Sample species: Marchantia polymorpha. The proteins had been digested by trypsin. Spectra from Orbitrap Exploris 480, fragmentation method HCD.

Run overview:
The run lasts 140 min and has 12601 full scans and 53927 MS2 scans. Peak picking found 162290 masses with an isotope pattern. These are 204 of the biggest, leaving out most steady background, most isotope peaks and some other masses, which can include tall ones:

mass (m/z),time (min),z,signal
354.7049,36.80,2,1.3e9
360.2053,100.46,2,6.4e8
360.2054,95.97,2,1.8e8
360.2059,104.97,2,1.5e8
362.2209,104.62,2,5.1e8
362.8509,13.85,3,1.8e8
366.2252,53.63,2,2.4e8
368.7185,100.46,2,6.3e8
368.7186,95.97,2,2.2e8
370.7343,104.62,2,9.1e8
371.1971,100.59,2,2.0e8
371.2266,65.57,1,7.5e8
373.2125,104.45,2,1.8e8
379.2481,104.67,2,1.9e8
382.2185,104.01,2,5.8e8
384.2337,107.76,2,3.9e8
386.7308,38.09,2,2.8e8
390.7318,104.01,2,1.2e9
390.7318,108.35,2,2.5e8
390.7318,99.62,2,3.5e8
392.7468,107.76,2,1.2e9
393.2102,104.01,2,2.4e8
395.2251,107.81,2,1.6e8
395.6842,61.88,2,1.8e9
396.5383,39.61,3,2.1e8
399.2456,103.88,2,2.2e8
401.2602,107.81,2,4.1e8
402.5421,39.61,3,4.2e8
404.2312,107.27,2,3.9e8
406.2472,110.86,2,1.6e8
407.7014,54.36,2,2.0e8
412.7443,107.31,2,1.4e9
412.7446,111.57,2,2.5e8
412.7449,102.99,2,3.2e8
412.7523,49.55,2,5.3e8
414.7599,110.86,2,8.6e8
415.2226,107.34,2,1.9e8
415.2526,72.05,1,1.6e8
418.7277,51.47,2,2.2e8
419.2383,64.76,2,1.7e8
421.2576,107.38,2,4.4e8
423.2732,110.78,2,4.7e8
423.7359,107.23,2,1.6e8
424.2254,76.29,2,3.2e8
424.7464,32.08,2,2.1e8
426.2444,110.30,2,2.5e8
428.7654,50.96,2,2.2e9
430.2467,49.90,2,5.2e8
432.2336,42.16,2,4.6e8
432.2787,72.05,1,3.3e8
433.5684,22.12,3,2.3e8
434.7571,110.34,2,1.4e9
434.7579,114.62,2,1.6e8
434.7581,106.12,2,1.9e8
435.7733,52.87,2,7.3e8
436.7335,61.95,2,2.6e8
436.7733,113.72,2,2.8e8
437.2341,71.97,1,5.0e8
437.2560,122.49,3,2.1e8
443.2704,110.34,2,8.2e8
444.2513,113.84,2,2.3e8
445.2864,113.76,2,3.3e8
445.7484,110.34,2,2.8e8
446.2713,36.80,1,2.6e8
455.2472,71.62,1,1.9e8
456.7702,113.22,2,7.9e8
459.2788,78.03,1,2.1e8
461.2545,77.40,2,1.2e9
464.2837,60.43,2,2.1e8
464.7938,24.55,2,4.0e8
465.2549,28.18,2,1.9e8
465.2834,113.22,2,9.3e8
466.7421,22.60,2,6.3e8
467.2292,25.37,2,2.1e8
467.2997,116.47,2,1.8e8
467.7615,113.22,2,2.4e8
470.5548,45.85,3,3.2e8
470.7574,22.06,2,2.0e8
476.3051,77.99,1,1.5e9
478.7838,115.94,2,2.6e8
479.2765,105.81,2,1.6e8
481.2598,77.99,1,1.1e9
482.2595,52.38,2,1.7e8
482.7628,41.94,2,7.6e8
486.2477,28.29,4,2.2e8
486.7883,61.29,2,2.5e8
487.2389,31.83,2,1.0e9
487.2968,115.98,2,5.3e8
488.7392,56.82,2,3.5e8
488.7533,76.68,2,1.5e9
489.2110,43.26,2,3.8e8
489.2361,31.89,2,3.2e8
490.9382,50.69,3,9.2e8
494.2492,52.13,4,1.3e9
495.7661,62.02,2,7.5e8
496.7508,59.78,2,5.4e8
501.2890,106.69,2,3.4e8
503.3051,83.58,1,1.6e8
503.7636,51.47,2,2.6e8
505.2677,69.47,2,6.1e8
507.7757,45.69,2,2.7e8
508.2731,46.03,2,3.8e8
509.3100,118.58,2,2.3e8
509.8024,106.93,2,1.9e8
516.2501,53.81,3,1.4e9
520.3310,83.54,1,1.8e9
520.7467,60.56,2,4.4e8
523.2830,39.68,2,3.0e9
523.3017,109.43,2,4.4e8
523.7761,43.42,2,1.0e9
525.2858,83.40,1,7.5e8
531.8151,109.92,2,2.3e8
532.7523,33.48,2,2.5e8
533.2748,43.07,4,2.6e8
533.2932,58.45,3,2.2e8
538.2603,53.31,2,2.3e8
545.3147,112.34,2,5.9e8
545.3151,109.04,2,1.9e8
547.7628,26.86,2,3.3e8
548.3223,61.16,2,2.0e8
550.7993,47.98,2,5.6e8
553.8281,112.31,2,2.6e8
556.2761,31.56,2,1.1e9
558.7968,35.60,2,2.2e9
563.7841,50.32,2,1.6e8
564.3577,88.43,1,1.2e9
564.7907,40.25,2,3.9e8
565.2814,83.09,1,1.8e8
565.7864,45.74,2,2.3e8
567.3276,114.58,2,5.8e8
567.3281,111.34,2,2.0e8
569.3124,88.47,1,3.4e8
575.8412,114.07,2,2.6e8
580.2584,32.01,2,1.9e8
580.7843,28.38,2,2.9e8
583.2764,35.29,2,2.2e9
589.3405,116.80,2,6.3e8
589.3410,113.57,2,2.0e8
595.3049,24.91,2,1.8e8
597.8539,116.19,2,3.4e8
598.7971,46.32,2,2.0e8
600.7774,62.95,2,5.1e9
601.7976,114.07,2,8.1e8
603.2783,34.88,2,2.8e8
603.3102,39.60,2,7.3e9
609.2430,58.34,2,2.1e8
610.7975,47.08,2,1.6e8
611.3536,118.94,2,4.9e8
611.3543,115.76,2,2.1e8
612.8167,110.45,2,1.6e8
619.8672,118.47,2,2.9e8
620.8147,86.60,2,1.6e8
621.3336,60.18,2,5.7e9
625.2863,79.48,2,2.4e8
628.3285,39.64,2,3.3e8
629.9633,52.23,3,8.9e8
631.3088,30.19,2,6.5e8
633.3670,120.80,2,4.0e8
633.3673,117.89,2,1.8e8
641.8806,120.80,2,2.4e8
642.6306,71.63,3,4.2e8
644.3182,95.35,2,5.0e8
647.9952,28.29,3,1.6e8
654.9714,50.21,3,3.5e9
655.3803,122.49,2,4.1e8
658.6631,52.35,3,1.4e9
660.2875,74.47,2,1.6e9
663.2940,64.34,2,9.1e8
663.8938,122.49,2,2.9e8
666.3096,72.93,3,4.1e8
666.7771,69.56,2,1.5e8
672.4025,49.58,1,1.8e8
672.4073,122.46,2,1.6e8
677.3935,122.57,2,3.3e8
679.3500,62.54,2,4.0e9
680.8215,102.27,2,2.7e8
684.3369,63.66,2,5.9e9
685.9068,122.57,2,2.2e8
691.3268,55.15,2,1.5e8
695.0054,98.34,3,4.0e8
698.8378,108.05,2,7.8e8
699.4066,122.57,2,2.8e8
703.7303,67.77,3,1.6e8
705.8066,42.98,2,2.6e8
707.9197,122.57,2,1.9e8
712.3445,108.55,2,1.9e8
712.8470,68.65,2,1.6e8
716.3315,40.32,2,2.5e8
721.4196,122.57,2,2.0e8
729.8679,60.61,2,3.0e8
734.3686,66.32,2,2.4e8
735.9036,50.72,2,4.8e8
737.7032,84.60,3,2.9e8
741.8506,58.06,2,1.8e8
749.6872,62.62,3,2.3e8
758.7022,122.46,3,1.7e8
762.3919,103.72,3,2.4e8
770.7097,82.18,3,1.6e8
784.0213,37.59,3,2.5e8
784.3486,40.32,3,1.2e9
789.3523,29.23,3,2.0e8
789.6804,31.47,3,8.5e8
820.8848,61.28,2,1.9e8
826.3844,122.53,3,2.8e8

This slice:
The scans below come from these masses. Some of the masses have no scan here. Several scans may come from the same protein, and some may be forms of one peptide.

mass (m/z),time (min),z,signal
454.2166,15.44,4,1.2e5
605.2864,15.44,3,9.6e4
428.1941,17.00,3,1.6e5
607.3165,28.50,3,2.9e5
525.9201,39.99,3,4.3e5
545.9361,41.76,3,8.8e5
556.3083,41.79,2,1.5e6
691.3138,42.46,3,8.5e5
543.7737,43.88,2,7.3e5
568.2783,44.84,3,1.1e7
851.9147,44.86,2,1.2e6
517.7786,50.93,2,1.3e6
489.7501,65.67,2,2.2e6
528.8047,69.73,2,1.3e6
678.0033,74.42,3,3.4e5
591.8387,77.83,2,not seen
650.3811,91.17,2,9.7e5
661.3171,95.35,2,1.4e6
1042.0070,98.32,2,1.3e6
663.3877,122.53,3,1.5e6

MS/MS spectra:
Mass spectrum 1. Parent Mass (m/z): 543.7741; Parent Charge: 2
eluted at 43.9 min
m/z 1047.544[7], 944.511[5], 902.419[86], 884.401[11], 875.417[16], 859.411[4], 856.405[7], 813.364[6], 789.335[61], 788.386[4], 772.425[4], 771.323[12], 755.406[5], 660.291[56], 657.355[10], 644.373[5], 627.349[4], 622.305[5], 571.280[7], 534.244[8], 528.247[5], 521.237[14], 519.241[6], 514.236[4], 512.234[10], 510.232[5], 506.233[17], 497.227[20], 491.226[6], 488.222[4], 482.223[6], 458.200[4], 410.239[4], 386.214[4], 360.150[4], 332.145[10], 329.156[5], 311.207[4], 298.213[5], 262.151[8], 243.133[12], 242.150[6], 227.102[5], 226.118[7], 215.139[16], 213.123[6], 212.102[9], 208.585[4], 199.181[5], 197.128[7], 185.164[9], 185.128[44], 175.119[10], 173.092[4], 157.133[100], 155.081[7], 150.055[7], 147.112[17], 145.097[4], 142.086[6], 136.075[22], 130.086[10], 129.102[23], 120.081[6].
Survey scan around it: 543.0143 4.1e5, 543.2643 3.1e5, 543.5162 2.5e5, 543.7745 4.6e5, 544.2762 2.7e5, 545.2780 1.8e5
Putative peptide: AILEDGRPES
Reliability: 0.60
Alternative assignments: anything else - 0.40
Protein: N-alpha-acetyltransferase 40 (Mp_3g19400, A0AAF6B2J4), if the peptide is right
Fragment annotation: 157.133 -> a2, 185.128 -> b2, 215.139 -> LE-CO internal, 227.102 -> PE internal, 243.133 -> LE internal, 298.213 -> b3, 329.156 -> DGR internal, 332.145 -> y3, 458.200 -> EDGR internal, 660.291 -> y6, 755.406 -> b7, 771.323 -> y7-H2O, 789.335 -> y7, 884.401 -> y8-H2O, 902.419 -> y8

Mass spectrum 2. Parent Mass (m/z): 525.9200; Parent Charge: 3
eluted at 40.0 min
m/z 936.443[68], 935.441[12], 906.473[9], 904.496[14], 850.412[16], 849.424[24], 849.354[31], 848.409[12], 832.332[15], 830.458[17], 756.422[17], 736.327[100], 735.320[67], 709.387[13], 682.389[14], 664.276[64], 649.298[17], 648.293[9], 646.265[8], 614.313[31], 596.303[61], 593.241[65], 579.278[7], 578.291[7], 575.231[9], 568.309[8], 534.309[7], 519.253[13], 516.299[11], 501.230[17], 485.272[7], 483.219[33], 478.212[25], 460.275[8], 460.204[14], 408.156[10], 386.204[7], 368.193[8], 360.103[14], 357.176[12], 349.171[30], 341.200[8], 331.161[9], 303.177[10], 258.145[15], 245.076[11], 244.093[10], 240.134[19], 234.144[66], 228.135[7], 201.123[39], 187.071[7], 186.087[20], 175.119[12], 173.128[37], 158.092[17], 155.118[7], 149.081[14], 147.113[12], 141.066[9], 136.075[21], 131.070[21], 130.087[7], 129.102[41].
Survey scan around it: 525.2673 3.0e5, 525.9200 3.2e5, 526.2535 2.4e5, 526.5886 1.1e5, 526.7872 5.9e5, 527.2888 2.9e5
Putative peptide: EKQDLINAADEDSK
Reliability: 0.99
Protein: ATP synthase subunit b, chloroplastic (atpF, P06291)
Fragment annotation: 129.102 -> y1-H2O, 130.087 -> y1-NH3, 147.113 -> y1, 158.092 -> NA-CO internal, 186.087 -> NA internal, 187.071 -> AD internal, 228.135 -> IN internal, 234.144 -> y2, 240.134 -> b2-H2O, 244.093 -> QD internal, 245.076 -> DE internal, 258.145 -> b2, 331.161 -> y3-H2O, 349.171 -> y3, 357.176 -> QDL internal, 360.103 -> DED internal, 368.193 -> b3-H2O, 386.204 -> b3, 460.204 -> y4-H2O, 478.212 -> y4, 483.219 -> b4-H2O, 485.272 -> KQDL internal, 501.230 -> b4, 575.231 -> y5-H2O, 593.241 -> y5, 596.303 -> b5-H2O, 614.313 -> b5, 646.265 -> y6-H2O, 664.276 -> y6, 709.387 -> b6-H2O, 735.320 -> y7, 832.332 -> y8-NH3, 849.354 -> y8
Another precursor seems to contribute: ISISESEGAR/2 at m/z 524.77, with 175.119 -> y1, 201.123 -> b2, 303.177 -> y3, 519.253 -> y5, 648.293 -> y6, 848.409 -> y8, 935.441 -> y9

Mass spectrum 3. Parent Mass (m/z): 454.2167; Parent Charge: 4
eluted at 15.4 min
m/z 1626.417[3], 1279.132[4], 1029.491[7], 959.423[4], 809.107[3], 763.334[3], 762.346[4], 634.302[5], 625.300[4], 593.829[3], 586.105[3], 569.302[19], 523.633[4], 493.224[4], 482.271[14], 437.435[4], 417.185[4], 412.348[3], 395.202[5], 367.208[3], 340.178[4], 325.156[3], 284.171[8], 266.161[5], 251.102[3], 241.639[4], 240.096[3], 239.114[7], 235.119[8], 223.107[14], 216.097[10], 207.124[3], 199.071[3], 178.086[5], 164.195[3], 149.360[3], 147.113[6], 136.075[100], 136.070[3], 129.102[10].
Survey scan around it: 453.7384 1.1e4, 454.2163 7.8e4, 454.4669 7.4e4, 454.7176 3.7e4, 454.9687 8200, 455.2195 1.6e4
Putative peptide: YSQAPHTSSASQSPTHK
Reliability: 0.99
Protein: Protein kinase domain-containing protein (AXG93_3310s1170, A0A176W0X2)
Fragment annotation: 129.102 -> y1-H2O, 136.075 -> Imm-Y, 147.113 -> y1, 207.124 -> PH-CO internal, 216.097 -> SQ internal, 223.107 -> a2, 235.119 -> PH internal, 239.114 -> HT internal, 241.639 -> y4(2+), 251.102 -> b2, 266.161 -> y2-H2O, 284.171 -> y2, 340.178 -> y6-H2O(2+), 367.208 -> y3-H2O, 482.271 -> y4, 569.302 -> y5, 625.300 -> y12-H2O(2+), 634.302 -> y12(2+), 959.423 -> b9, 1029.491 -> y10

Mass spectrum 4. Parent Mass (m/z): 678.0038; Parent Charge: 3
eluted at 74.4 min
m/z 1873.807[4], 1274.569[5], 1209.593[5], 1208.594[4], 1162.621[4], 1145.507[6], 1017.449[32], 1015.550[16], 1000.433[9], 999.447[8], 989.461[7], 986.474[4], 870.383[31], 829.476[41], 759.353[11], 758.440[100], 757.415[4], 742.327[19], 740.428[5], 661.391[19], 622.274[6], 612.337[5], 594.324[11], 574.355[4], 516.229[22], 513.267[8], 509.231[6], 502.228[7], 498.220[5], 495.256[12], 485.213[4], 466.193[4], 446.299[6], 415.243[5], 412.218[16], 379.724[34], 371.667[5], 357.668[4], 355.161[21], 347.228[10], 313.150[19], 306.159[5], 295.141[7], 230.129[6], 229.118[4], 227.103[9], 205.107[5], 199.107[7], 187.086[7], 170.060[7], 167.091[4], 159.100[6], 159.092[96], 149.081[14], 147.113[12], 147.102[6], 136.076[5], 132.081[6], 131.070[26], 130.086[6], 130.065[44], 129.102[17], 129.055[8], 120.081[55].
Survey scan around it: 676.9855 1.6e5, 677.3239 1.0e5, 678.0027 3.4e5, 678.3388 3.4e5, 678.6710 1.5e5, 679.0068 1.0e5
Putative peptide: KEEEPEQFWAPSQVTVK
Reliability: 0.99
Protein: Uncharacterized protein (AXG93_2508s1210, A0A176WDG1)
Fragment annotation: 120.081 -> Imm-F, 129.102 -> y1-H2O, 130.086 -> y1-NH3, 147.113 -> y1, 159.092 -> Imm-W, 199.107 -> EP-CO internal, 227.103 -> EP internal, 295.141 -> PSQ-H2O internal, 313.150 -> PSQ internal, 347.228 -> y3, 355.161 -> PEQ internal, 371.667 -> b6(2+), 379.724 -> y7(2+), 412.218 -> PSQV internal, 415.243 -> y8(2+), 446.299 -> y4, 498.220 -> b4-H2O, 502.228 -> PEQF internal, 509.231 -> b8(2+), 513.267 -> PSQVT internal, 516.229 -> b4, 574.355 -> y5, 612.337 -> PSQVTV internal, 661.391 -> y6, 740.428 -> y7-H2O, 742.327 -> b6, 758.440 -> y7, 829.476 -> y8, 870.383 -> b7, 989.461 -> a8, 999.447 -> b8-H2O, 1000.433 -> b8-NH3, 1015.550 -> y9, 1017.449 -> b8, 1162.621 -> y10, 1274.569 -> b10

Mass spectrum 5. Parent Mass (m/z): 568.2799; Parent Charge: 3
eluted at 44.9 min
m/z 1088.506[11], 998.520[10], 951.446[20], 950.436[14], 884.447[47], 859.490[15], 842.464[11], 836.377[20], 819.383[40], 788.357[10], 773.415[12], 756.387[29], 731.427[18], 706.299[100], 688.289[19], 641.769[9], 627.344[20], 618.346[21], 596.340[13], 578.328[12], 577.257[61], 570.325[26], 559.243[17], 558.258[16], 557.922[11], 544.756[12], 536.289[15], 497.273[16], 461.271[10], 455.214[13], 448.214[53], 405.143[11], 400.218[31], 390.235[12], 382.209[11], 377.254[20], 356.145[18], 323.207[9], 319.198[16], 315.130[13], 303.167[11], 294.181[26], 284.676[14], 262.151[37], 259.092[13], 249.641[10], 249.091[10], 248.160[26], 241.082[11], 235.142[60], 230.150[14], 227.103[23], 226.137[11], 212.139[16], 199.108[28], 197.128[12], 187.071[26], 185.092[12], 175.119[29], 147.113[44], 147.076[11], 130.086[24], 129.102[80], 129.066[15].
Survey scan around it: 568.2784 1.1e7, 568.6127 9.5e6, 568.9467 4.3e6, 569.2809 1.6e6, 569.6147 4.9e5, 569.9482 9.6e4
Putative peptide: KVENVGEQIEEGESR
Reliability: 0.99
Protein: Uncharacterized protein (AXG93_2508s1210, A0A176WDG1)
Fragment annotation: 175.119 -> y1, 262.151 -> y2, 315.130 -> GEQ internal, 448.214 -> y4, 559.243 -> y5-H2O, 570.325 -> b5, 577.257 -> y5, 627.344 -> b6, 688.289 -> y6-H2O, 706.299 -> y6, 756.387 -> b7, 819.383 -> y7, 884.447 -> b8
Another precursor seems to contribute: SSKPPVPEEVEHSEDSAAAATK/4 at m/z 567.28, with 147.113 -> y1, 248.160 -> y2, 303.167 -> b3, 319.198 -> y3, 390.235 -> y4, 400.218 -> b4, 461.271 -> y5, 497.273 -> b5, 596.340 -> b6, 950.436 -> y10

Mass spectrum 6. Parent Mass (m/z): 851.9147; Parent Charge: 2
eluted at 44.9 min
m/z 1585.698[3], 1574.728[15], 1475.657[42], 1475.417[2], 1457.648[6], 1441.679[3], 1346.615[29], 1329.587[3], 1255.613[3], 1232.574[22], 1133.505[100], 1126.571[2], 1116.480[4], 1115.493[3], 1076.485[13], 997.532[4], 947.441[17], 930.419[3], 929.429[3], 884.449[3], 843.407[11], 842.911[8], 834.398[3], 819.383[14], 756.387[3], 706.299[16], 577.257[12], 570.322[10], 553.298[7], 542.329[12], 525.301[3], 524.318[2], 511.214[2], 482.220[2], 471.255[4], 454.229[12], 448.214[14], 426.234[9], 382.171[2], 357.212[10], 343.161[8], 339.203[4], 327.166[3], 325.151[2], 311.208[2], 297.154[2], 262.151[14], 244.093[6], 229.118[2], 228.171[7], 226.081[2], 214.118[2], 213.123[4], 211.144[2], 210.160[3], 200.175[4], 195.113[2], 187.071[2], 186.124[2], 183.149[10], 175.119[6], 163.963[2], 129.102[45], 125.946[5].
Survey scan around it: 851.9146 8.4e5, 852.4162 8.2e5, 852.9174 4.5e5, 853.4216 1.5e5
The same neutral mass as scan 5, in a different charge state and at about the same time. Shared peaks include that scan's b7, b8, y1, y2, y4, y5, y6 and y7.
Putative peptide: KVENVGEQIEEGESR
Reliability: 0.99
Protein: Uncharacterized protein (AXG93_2508s1210, A0A176WDG1)
Fragment annotation: 175.119 -> y1, 186.124 -> NV-CO internal, 187.071 -> GE internal, 200.175 -> a2, 210.160 -> b2-H2O, 211.144 -> b2-NH3, 214.118 -> NV internal, 226.081 -> EN-H2O internal, 228.171 -> b2, 229.118 -> VE internal, 244.093 -> EN internal, 262.151 -> y2, 325.151 -> VEN-H2O internal, 339.203 -> b3-H2O, 343.161 -> VEN internal, 357.212 -> b3, 448.214 -> y4, 454.229 -> b4-NH3, 471.255 -> b4, 542.329 -> a5, 553.298 -> b5-NH3, 570.322 -> b5, 577.257 -> y5, 706.299 -> y6, 756.387 -> b7, 819.383 -> y7, 842.911 -> parent-H2O(2+), 843.407 -> parent-NH3(2+), 884.449 -> b8, 929.429 -> y8-H2O, 930.419 -> y8-NH3, 947.441 -> y8, 997.532 -> b9, 1076.485 -> y9, 1115.493 -> y10-H2O, 1116.480 -> y10-NH3, 1126.571 -> b10, 1133.505 -> y10, 1232.574 -> y11, 1255.613 -> b11, 1329.587 -> y12-NH3, 1346.615 -> y12, 1441.679 -> b13, 1457.648 -> y13-H2O, 1475.657 -> y13, 1574.728 -> y14

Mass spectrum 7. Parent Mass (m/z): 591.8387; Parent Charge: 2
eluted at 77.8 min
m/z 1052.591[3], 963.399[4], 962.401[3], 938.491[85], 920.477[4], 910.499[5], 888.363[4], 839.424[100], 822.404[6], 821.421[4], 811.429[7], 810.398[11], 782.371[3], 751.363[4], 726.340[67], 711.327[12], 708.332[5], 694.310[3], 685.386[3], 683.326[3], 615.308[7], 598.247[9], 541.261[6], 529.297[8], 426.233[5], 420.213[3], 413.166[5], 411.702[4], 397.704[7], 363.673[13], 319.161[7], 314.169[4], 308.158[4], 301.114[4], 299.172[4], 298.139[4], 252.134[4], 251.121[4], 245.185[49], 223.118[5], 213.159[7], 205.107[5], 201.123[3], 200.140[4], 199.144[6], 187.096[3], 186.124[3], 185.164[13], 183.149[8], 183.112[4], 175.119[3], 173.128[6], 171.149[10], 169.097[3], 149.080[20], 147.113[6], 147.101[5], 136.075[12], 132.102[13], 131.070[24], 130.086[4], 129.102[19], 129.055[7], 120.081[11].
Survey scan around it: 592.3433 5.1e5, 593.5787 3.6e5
Putative peptide: KPAEDGQLVIL
Reliability: 0.98
Protein: 6-phosphogluconate dehydrogenase NADP-binding domain-containing protein (AXG93_2175s1280, A0A176W809)
Fragment annotation: 132.102 -> y1, 169.097 -> PA internal, 185.164 -> LV-CO internal, 213.159 -> LV internal, 245.185 -> y2, 298.139 -> PAE internal, 299.172 -> GQL internal, 301.114 -> DGQ internal, 363.673 -> b7(2+), 411.702 -> b8-NH3(2+), 413.166 -> PAED internal, 420.213 -> b8(2+), 426.233 -> b4, 541.261 -> b5, 598.247 -> PAEDGQ internal, 708.332 -> b7-H2O, 726.340 -> b7, 811.429 -> a8, 822.404 -> b8-NH3, 839.424 -> b8, 910.499 -> a9, 920.477 -> b9-H2O, 938.491 -> b9

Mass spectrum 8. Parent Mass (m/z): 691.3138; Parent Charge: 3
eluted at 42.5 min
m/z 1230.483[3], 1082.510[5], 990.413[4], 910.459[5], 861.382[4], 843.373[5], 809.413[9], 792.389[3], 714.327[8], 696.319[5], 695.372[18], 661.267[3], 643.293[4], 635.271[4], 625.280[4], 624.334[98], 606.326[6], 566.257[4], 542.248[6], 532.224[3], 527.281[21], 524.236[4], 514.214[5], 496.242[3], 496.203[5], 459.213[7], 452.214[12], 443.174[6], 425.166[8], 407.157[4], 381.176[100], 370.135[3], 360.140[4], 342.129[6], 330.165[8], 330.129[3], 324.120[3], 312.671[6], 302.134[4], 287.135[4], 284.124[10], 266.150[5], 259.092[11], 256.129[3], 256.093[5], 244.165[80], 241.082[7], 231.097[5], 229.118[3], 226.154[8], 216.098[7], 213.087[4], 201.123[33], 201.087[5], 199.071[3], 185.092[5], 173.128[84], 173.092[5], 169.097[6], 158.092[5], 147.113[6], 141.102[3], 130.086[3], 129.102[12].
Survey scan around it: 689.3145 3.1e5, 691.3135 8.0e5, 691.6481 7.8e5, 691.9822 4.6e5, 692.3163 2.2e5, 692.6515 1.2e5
Putative peptide: TVEETTAEEGDTNAPPADPK
Reliability: 0.99
Protein: Uncharacterized protein (AXG93_2508s1210, A0A176WDG1)
Fragment annotation: 129.102 -> y1-H2O, 130.086 -> y1-NH3, 141.102 -> AP-CO internal, 147.113 -> y1, 169.097 -> AP internal, 173.092 -> TA internal, 173.128 -> a2, 185.092 -> DP-CO internal, 201.087 -> AE internal, 201.123 -> b2, 213.087 -> DP internal, 216.098 -> TN internal, 226.154 -> y2-H2O, 229.118 -> VE internal, 231.097 -> ET internal, 241.082 -> EE-H2O internal, 244.165 -> y2, 259.092 -> EE internal, 266.150 -> APP internal, 284.124 -> PAD internal, 287.135 -> TNA internal, 302.134 -> TAE internal, 312.671 -> y6(2+), 330.129 -> AEE internal, 330.165 -> b3, 342.129 -> EET-H2O internal, 360.140 -> EET internal, 381.176 -> PPAD internal, 527.281 -> y5, 542.248 -> b5-H2O, 606.326 -> y6-H2O, 624.334 -> y6, 643.293 -> b6-H2O, 695.372 -> y7, 714.327 -> b7-H2O, 792.389 -> y8-NH3, 809.413 -> y8, 843.373 -> b8-H2O, 861.382 -> b8, 910.459 -> y9, 1082.510 -> y11

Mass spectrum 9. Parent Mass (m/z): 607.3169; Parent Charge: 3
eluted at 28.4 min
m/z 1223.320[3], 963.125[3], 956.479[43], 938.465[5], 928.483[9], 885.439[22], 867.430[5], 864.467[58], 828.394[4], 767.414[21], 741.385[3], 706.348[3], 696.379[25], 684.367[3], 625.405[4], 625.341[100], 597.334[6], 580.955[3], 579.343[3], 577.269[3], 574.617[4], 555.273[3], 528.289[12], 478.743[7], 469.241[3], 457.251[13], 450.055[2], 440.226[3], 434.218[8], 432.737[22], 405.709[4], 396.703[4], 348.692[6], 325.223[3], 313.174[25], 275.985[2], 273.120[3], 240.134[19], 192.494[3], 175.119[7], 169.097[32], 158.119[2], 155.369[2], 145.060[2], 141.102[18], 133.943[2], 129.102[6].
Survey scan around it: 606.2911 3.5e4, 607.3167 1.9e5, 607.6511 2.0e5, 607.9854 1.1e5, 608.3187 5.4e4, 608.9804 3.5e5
Putative peptide: KPVGSGASGSGAPAAPAGPQR
Reliability: 0.99
Protein: Uncharacterized protein (AXG93_1193s1030, A0A176WKX2)
Fragment annotation: 141.102 -> AP-CO internal, 145.060 -> GS internal, 169.097 -> AP internal, 175.119 -> y1, 240.134 -> APA internal, 273.120 -> GSGA internal, 313.174 -> y6(2+), 325.223 -> b3, 348.692 -> y7(2+), 405.709 -> b10-H2O(2+), 432.737 -> y9(2+), 434.218 -> b11-H2O(2+), 440.226 -> y4-NH3, 457.251 -> y4, 469.241 -> PVGSGA internal, 478.743 -> b12(2+), 528.289 -> y5, 597.334 -> b7, 625.341 -> y6, 684.367 -> b8, 696.379 -> y7, 741.385 -> b9, 767.414 -> y8, 864.467 -> y9, 867.430 -> b11-H2O, 885.439 -> b11, 928.483 -> a12, 938.465 -> b12-H2O, 956.479 -> b12

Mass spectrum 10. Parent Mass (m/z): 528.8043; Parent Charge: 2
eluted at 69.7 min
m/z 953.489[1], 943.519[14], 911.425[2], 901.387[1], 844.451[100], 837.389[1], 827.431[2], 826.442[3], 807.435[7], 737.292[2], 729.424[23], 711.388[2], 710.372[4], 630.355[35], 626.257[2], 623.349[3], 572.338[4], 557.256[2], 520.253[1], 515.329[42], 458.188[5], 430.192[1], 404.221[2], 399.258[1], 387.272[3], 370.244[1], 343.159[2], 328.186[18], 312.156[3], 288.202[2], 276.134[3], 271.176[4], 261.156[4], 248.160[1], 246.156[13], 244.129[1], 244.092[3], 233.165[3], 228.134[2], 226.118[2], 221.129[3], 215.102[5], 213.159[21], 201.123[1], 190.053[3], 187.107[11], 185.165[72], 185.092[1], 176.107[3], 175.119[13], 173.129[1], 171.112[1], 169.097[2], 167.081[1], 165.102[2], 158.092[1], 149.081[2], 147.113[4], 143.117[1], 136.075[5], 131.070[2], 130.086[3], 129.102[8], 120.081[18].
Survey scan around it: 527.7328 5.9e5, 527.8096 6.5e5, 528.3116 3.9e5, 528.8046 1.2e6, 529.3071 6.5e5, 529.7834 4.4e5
Putative peptide: LVDVDGAVLR
Reliability: 0.99
Protein: Conserved oligomeric Golgi complex subunit 2 (AXG93_2852s1110, A0A176WM95)
Fragment annotation: 143.117 -> AV-CO internal, 158.092 -> y1-NH3, 171.112 -> AV internal, 175.119 -> y1, 185.165 -> a2, 187.107 -> VD-CO internal, 213.159 -> b2, 215.102 -> VD internal, 228.134 -> GAV internal, 244.092 -> DGA internal, 271.176 -> y2-NH3, 288.202 -> y2, 328.186 -> b3, 343.159 -> VDGA internal, 370.244 -> y3-NH3, 387.272 -> y3, 515.329 -> y5, 630.355 -> y6, 729.424 -> y7, 826.442 -> y8-H2O, 827.431 -> y8-NH3, 844.451 -> y8, 943.519 -> y9

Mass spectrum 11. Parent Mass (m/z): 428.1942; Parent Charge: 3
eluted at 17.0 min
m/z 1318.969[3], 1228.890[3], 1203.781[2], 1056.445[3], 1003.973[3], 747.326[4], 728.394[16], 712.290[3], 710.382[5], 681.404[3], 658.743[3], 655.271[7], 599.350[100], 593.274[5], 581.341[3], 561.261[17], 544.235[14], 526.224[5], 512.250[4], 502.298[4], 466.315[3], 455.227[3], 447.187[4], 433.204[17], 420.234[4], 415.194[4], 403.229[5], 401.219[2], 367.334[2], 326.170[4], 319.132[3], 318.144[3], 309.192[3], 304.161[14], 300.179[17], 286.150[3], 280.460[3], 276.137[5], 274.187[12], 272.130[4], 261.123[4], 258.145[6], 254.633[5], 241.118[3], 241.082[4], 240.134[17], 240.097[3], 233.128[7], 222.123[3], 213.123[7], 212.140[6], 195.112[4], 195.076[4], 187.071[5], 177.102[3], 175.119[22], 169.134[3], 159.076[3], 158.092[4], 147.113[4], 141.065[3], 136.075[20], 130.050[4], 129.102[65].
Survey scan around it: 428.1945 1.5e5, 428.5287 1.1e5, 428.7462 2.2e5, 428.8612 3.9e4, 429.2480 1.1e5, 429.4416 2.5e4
Putative peptide: KM(ox)PYGEQEER
Reliability: 0.99
Protein: Protein kinase domain-containing protein (AXG93_3310s1170, A0A176W0X2)
Fragment annotation: 136.075 -> Imm-Y, 158.092 -> y1-NH3, 175.119 -> y1, 212.140 -> b2-CH4SO, 272.130 -> y4-H2O(2+), 276.137 -> b2, 286.150 -> y2-H2O, 304.161 -> y2, 309.192 -> b3-CH4SO, 318.144 -> PYG internal, 415.194 -> y3-H2O, 433.204 -> y3, 447.187 -> y7-NH3(2+), 544.235 -> y4-NH3, 561.261 -> y4, 593.274 -> b5, 747.326 -> y6

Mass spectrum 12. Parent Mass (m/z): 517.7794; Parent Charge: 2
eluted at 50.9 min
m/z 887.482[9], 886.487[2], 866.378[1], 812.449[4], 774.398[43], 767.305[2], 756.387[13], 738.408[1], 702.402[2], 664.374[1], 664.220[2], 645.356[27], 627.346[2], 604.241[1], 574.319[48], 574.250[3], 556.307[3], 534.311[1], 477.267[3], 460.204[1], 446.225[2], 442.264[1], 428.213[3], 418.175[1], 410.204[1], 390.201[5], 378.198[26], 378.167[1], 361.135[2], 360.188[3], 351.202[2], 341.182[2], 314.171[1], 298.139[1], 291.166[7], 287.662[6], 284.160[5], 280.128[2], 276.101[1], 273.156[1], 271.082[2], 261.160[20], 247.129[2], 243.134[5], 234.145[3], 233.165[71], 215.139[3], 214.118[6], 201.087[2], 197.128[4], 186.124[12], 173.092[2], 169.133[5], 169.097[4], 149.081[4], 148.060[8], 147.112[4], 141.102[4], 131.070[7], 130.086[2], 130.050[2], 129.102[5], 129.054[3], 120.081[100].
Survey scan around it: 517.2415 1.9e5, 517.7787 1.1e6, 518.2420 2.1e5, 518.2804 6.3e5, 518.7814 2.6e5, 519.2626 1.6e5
Putative peptide: FLEAPVSGSK
Reliability: 0.99
Protein: 6-phosphogluconate dehydrogenase NADP-binding domain-containing protein (AXG93_2175s1280, A0A176W809)
Fragment annotation: 120.081 -> Imm-F, 129.102 -> y1-H2O, 130.086 -> y1-NH3, 141.102 -> AP-CO internal, 147.112 -> y1, 169.097 -> AP internal, 169.133 -> PV-CO internal, 173.092 -> EA-CO internal, 197.128 -> PV internal, 201.087 -> EA internal, 215.139 -> LE-CO internal, 233.165 -> a2, 234.145 -> y2, 243.134 -> LE internal, 261.160 -> b2, 273.156 -> y3-H2O, 280.128 -> EAP-H2O internal, 284.160 -> PVS internal, 287.662 -> y6(2+), 291.166 -> y3, 298.139 -> EAP internal, 314.171 -> LEA internal, 341.182 -> PVSG internal, 360.188 -> y4-H2O, 378.198 -> y4, 390.201 -> b3, 428.213 -> PVSGS internal, 477.267 -> y5, 556.307 -> y6-H2O, 574.319 -> y6, 627.346 -> y7-H2O, 645.356 -> y7, 756.387 -> y8-H2O, 774.398 -> y8, 887.482 -> y9

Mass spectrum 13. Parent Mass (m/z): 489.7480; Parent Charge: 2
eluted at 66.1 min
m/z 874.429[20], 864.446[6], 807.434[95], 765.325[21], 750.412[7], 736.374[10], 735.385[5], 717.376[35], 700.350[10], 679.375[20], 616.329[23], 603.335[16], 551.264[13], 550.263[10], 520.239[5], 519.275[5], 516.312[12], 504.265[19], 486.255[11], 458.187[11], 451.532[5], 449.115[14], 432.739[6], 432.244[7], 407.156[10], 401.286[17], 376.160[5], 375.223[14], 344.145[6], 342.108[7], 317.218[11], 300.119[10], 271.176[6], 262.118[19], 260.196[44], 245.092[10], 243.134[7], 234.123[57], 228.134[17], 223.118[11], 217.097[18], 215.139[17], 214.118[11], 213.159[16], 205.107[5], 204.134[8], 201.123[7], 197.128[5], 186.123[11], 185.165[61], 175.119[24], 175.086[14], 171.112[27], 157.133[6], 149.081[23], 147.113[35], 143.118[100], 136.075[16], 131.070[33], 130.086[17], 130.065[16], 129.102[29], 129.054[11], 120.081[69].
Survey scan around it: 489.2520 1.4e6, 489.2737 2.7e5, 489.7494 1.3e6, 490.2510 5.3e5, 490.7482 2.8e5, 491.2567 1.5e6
Putative peptide: NFNVEDLK
Reliability: 0.99
Protein: Protein kinase domain-containing protein (AXG93_3310s1170, A0A176W0X2)
Fragment annotation: 120.081 -> Imm-F, 129.102 -> y1-H2O, 130.086 -> y1-NH3, 147.113 -> y1, 234.123 -> a2, 245.092 -> b2-NH3, 260.196 -> y2, 262.118 -> b2, 344.145 -> VED internal, 375.223 -> y3, 376.160 -> b3, 458.187 -> NVED internal, 486.255 -> y4-H2O, 504.265 -> y4, 603.335 -> y5, 700.350 -> y6-NH3, 717.376 -> y6, 864.446 -> y7

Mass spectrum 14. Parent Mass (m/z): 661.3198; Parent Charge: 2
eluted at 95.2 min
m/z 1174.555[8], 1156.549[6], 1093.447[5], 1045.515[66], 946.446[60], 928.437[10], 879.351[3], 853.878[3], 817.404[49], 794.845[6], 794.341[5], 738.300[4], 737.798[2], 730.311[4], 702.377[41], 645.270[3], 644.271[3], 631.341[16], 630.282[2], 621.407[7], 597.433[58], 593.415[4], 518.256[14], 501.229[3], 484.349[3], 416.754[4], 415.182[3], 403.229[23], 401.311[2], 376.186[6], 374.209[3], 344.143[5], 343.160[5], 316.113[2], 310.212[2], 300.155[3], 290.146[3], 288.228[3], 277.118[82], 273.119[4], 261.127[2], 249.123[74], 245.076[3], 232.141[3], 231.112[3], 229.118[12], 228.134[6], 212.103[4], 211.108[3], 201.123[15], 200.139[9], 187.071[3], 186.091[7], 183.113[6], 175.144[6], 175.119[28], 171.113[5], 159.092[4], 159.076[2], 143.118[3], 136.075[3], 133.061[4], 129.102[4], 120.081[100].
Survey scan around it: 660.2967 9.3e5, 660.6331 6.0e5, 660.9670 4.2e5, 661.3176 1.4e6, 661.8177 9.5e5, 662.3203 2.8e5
Putative peptide: FEVEDALDLDR
Reliability: 0.90
Protein: Protein kinase domain-containing protein (AXG93_3310s1170, A0A176W0X2)
Fragment annotation: 120.081 -> Imm-F, 159.076 -> DA-CO internal, 175.119 -> y1, 187.071 -> DA internal, 201.123 -> EV-CO internal, 211.108 -> EV-H2O internal, 229.118 -> EV internal, 245.076 -> ED internal, 249.123 -> a2, 273.119 -> y2-NH3, 277.118 -> b2, 290.146 -> y2, 300.155 -> DAL internal, 316.113 -> EDA internal, 344.143 -> VED internal, 376.186 -> b3, 403.229 -> y3, 415.182 -> VEDA internal, 501.229 -> y4-NH3, 518.256 -> y4, 631.341 -> y5, 702.377 -> y6, 817.404 -> y7, 928.437 -> y8-H2O, 946.446 -> y8, 1045.515 -> y9, 1156.549 -> y10-H2O, 1174.555 -> y10

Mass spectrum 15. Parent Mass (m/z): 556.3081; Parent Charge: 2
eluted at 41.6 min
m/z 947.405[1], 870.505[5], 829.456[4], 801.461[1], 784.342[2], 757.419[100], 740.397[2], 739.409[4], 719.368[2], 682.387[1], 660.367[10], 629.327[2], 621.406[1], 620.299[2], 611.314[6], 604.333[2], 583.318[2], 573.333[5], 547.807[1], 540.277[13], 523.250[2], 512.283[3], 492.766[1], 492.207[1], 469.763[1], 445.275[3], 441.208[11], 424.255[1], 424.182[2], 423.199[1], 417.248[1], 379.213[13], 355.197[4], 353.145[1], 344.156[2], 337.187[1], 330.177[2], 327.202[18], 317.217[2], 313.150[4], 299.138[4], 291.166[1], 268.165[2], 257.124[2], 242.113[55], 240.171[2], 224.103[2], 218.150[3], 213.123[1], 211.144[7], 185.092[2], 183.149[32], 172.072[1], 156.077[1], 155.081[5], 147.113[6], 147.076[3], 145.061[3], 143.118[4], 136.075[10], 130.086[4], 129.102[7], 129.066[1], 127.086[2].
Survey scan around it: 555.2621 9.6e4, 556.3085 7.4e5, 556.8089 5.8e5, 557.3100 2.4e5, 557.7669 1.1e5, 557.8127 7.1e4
Putative peptide: SGPLPSGAQVAK
Reliability: 0.99
Protein: Protein kinase domain-containing protein (AXG93_3310s1170, A0A176W0X2)
Fragment annotation: 127.086 -> GP-CO internal, 129.066 -> GA internal, 129.102 -> y1-H2O, 130.086 -> y1-NH3, 145.061 -> b2, 147.113 -> y1, 155.081 -> GP internal, 183.149 -> PL-CO internal, 185.092 -> PS internal, 211.144 -> PL internal, 218.150 -> y2, 224.103 -> b3-H2O, 242.113 -> b3, 257.124 -> GAQ internal, 268.165 -> GPL internal, 313.150 -> PSGA internal, 317.217 -> y3, 327.202 -> a4, 337.187 -> b4-H2O, 344.156 -> SGAQ internal, 355.197 -> b4, 379.213 -> y8(2+), 441.208 -> PSGAQ internal, 445.275 -> y4, 540.277 -> PSGAQV internal, 573.333 -> y6, 660.367 -> y7, 739.409 -> y8-H2O, 740.397 -> y8-NH3, 757.419 -> y8, 870.505 -> y9

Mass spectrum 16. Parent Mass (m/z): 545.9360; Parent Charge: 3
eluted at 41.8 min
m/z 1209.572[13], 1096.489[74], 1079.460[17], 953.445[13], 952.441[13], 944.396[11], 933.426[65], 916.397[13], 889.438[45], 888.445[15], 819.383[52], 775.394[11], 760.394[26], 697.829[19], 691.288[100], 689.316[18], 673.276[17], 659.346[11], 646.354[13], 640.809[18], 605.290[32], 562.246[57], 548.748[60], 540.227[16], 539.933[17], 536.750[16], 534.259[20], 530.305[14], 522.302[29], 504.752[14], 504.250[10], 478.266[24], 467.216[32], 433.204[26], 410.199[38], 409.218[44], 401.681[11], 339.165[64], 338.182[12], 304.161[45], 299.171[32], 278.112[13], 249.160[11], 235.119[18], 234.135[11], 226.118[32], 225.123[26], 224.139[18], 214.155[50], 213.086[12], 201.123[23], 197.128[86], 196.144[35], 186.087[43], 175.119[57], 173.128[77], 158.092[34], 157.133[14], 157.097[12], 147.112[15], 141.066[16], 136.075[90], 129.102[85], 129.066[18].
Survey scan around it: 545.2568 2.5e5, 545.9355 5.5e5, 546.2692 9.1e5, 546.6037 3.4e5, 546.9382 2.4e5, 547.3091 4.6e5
Putative peptide: QLNAIYNKEEEER
Reliability: 0.99
Protein: Protein kinase domain-containing protein (AXG93_3310s1170, A0A176W0X2)
Fragment annotation: 136.075 -> Imm-Y, 158.092 -> y1-NH3, 175.119 -> y1, 186.087 -> NA internal, 214.155 -> a2, 224.139 -> b2-H2O, 225.123 -> b2-NH3, 278.112 -> YN internal, 299.171 -> LNA internal, 304.161 -> y2, 338.182 -> b3-H2O, 339.165 -> b3-NH3, 401.681 -> y6-NH3(2+), 409.218 -> b4-H2O, 410.199 -> y6(2+), 433.204 -> y3, 467.216 -> y7(2+), 522.302 -> b5-H2O, 539.933 -> parent-H2O(3+), 548.748 -> y8(2+), 562.246 -> y4, 605.290 -> y9(2+), 640.809 -> y10(2+), 673.276 -> y5-H2O, 689.316 -> y11-NH3(2+), 691.288 -> y5, 697.829 -> y11(2+), 819.383 -> y6, 916.397 -> y7-NH3, 933.426 -> y7, 1079.460 -> y8-NH3, 1096.489 -> y8, 1209.572 -> y9

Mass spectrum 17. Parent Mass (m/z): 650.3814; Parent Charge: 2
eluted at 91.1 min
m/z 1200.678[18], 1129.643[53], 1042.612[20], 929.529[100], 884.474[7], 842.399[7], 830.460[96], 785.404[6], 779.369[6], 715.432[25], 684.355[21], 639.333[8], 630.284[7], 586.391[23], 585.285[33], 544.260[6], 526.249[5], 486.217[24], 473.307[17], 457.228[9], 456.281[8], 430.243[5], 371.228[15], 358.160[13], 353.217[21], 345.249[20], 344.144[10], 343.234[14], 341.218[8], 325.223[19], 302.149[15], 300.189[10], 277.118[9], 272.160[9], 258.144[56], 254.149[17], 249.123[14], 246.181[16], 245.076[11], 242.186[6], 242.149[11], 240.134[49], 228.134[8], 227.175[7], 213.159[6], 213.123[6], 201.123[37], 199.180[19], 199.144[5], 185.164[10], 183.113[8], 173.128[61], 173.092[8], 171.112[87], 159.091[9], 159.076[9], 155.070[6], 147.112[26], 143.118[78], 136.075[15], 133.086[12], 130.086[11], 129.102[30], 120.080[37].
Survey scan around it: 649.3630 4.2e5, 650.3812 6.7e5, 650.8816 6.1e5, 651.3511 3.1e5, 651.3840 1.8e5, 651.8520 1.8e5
Putative peptide: VASLVDELQVVK
Reliability: 0.99
Protein: Protein kinase domain-containing protein (AXG93_3310s1170, A0A176W0X2)
Fragment annotation: 129.102 -> y1-H2O, 130.086 -> y1-NH3, 143.118 -> a2, 147.112 -> y1, 159.076 -> AS internal, 171.112 -> b2, 173.128 -> SL-CO internal, 183.113 -> SL-H2O internal, 185.164 -> LV-CO internal, 199.144 -> VV internal, 201.123 -> SL internal, 213.159 -> LV internal, 228.134 -> QV internal, 240.134 -> b3-H2O, 242.149 -> LQ internal, 245.076 -> DE internal, 246.181 -> y2, 254.149 -> ASL-H2O internal, 258.144 -> b3, 272.160 -> ASL internal, 300.189 -> SLV internal, 341.218 -> LQV internal, 343.234 -> a4, 344.144 -> VDE internal, 345.249 -> y3, 353.217 -> b4-H2O, 358.160 -> DEL internal, 371.228 -> b4, 456.281 -> y4-NH3, 457.228 -> LVDE internal, 473.307 -> y4, 486.217 -> DELQ internal, 586.391 -> y5, 715.432 -> y6, 830.460 -> y7, 929.529 -> y8, 1042.612 -> y9, 1129.643 -> y10, 1200.678 -> y11

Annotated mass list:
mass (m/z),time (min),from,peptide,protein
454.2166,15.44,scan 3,YSQAPHTSSASQSPTHK,Protein kinase domain-containing protein (A0A176W0X2)
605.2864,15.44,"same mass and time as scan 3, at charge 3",YSQAPHTSSASQSPTHK,Protein kinase domain-containing protein (A0A176W0X2)
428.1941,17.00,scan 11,KM(ox)PYGEQEER,Protein kinase domain-containing protein (A0A176W0X2)
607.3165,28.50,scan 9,KPVGSGASGSGAPAAPAGPQR,Uncharacterized protein (A0A176WKX2)
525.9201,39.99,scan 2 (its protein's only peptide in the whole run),EKQDLINAADEDSK,atpF (rests on one peptide)
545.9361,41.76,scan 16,QLNAIYNKEEEER,Protein kinase domain-containing protein (A0A176W0X2)
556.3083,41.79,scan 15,SGPLPSGAQVAK,Protein kinase domain-containing protein (A0A176W0X2)
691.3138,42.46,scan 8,TVEETTAEEGDTNAPPADPK,Uncharacterized protein (A0A176WDG1)
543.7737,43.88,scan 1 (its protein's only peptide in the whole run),AILEDGRPES (uncertain),"N-alpha-acetyltransferase 40 (A0AAF6B2J4), if the peptide is right (rests on one peptide)"
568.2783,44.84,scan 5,KVENVGEQIEEGESR,Uncharacterized protein (A0A176WDG1)
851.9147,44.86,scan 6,KVENVGEQIEEGESR,Uncharacterized protein (A0A176WDG1)
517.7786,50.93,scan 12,FLEAPVSGSK,6-phosphogluconate dehydrogenase NADP-binding domain-containing protein (A0A176W809)
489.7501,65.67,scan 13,NFNVEDLK,Protein kinase domain-containing protein (A0A176W0X2)
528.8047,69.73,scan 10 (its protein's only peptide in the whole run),LVDVDGAVLR,Conserved oligomeric Golgi complex subunit 2 (A0A176WM95) (rests on one peptide)
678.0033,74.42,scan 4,KEEEPEQFWAPSQVTVK,Uncharacterized protein (A0A176WDG1)
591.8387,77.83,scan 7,KPAEDGQLVIL,6-phosphogluconate dehydrogenase NADP-binding domain-containing protein (A0A176W809)
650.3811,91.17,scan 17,VASLVDELQVVK,Protein kinase domain-containing protein (A0A176W0X2)
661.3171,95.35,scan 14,FEVEDALDLDR,Protein kinase domain-containing protein (A0A176W0X2)
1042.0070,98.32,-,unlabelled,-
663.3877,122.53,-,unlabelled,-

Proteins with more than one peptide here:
- Scans 3, 11, 13, 14, 15, 16 and 17: 7 peptides of Protein kinase domain-containing protein (AXG93_3310s1170, A0A176W0X2). These scans cover residues 325-334, 347-354, 436-447, 474-484, 642-658, 752-763 and 772-784 of its 795 residues.
- Scans 4, 5, 6 and 8: 3 peptides of Uncharacterized protein (AXG93_2508s1210, A0A176WDG1). These scans cover residues 53-69, 247-261 and 303-322 of its 375 residues.
- Scans 7 and 12: 2 peptides of 6-phosphogluconate dehydrogenase NADP-binding domain-containing protein (AXG93_2175s1280, A0A176W809). These scans cover residues 118-138 of its 291 residues.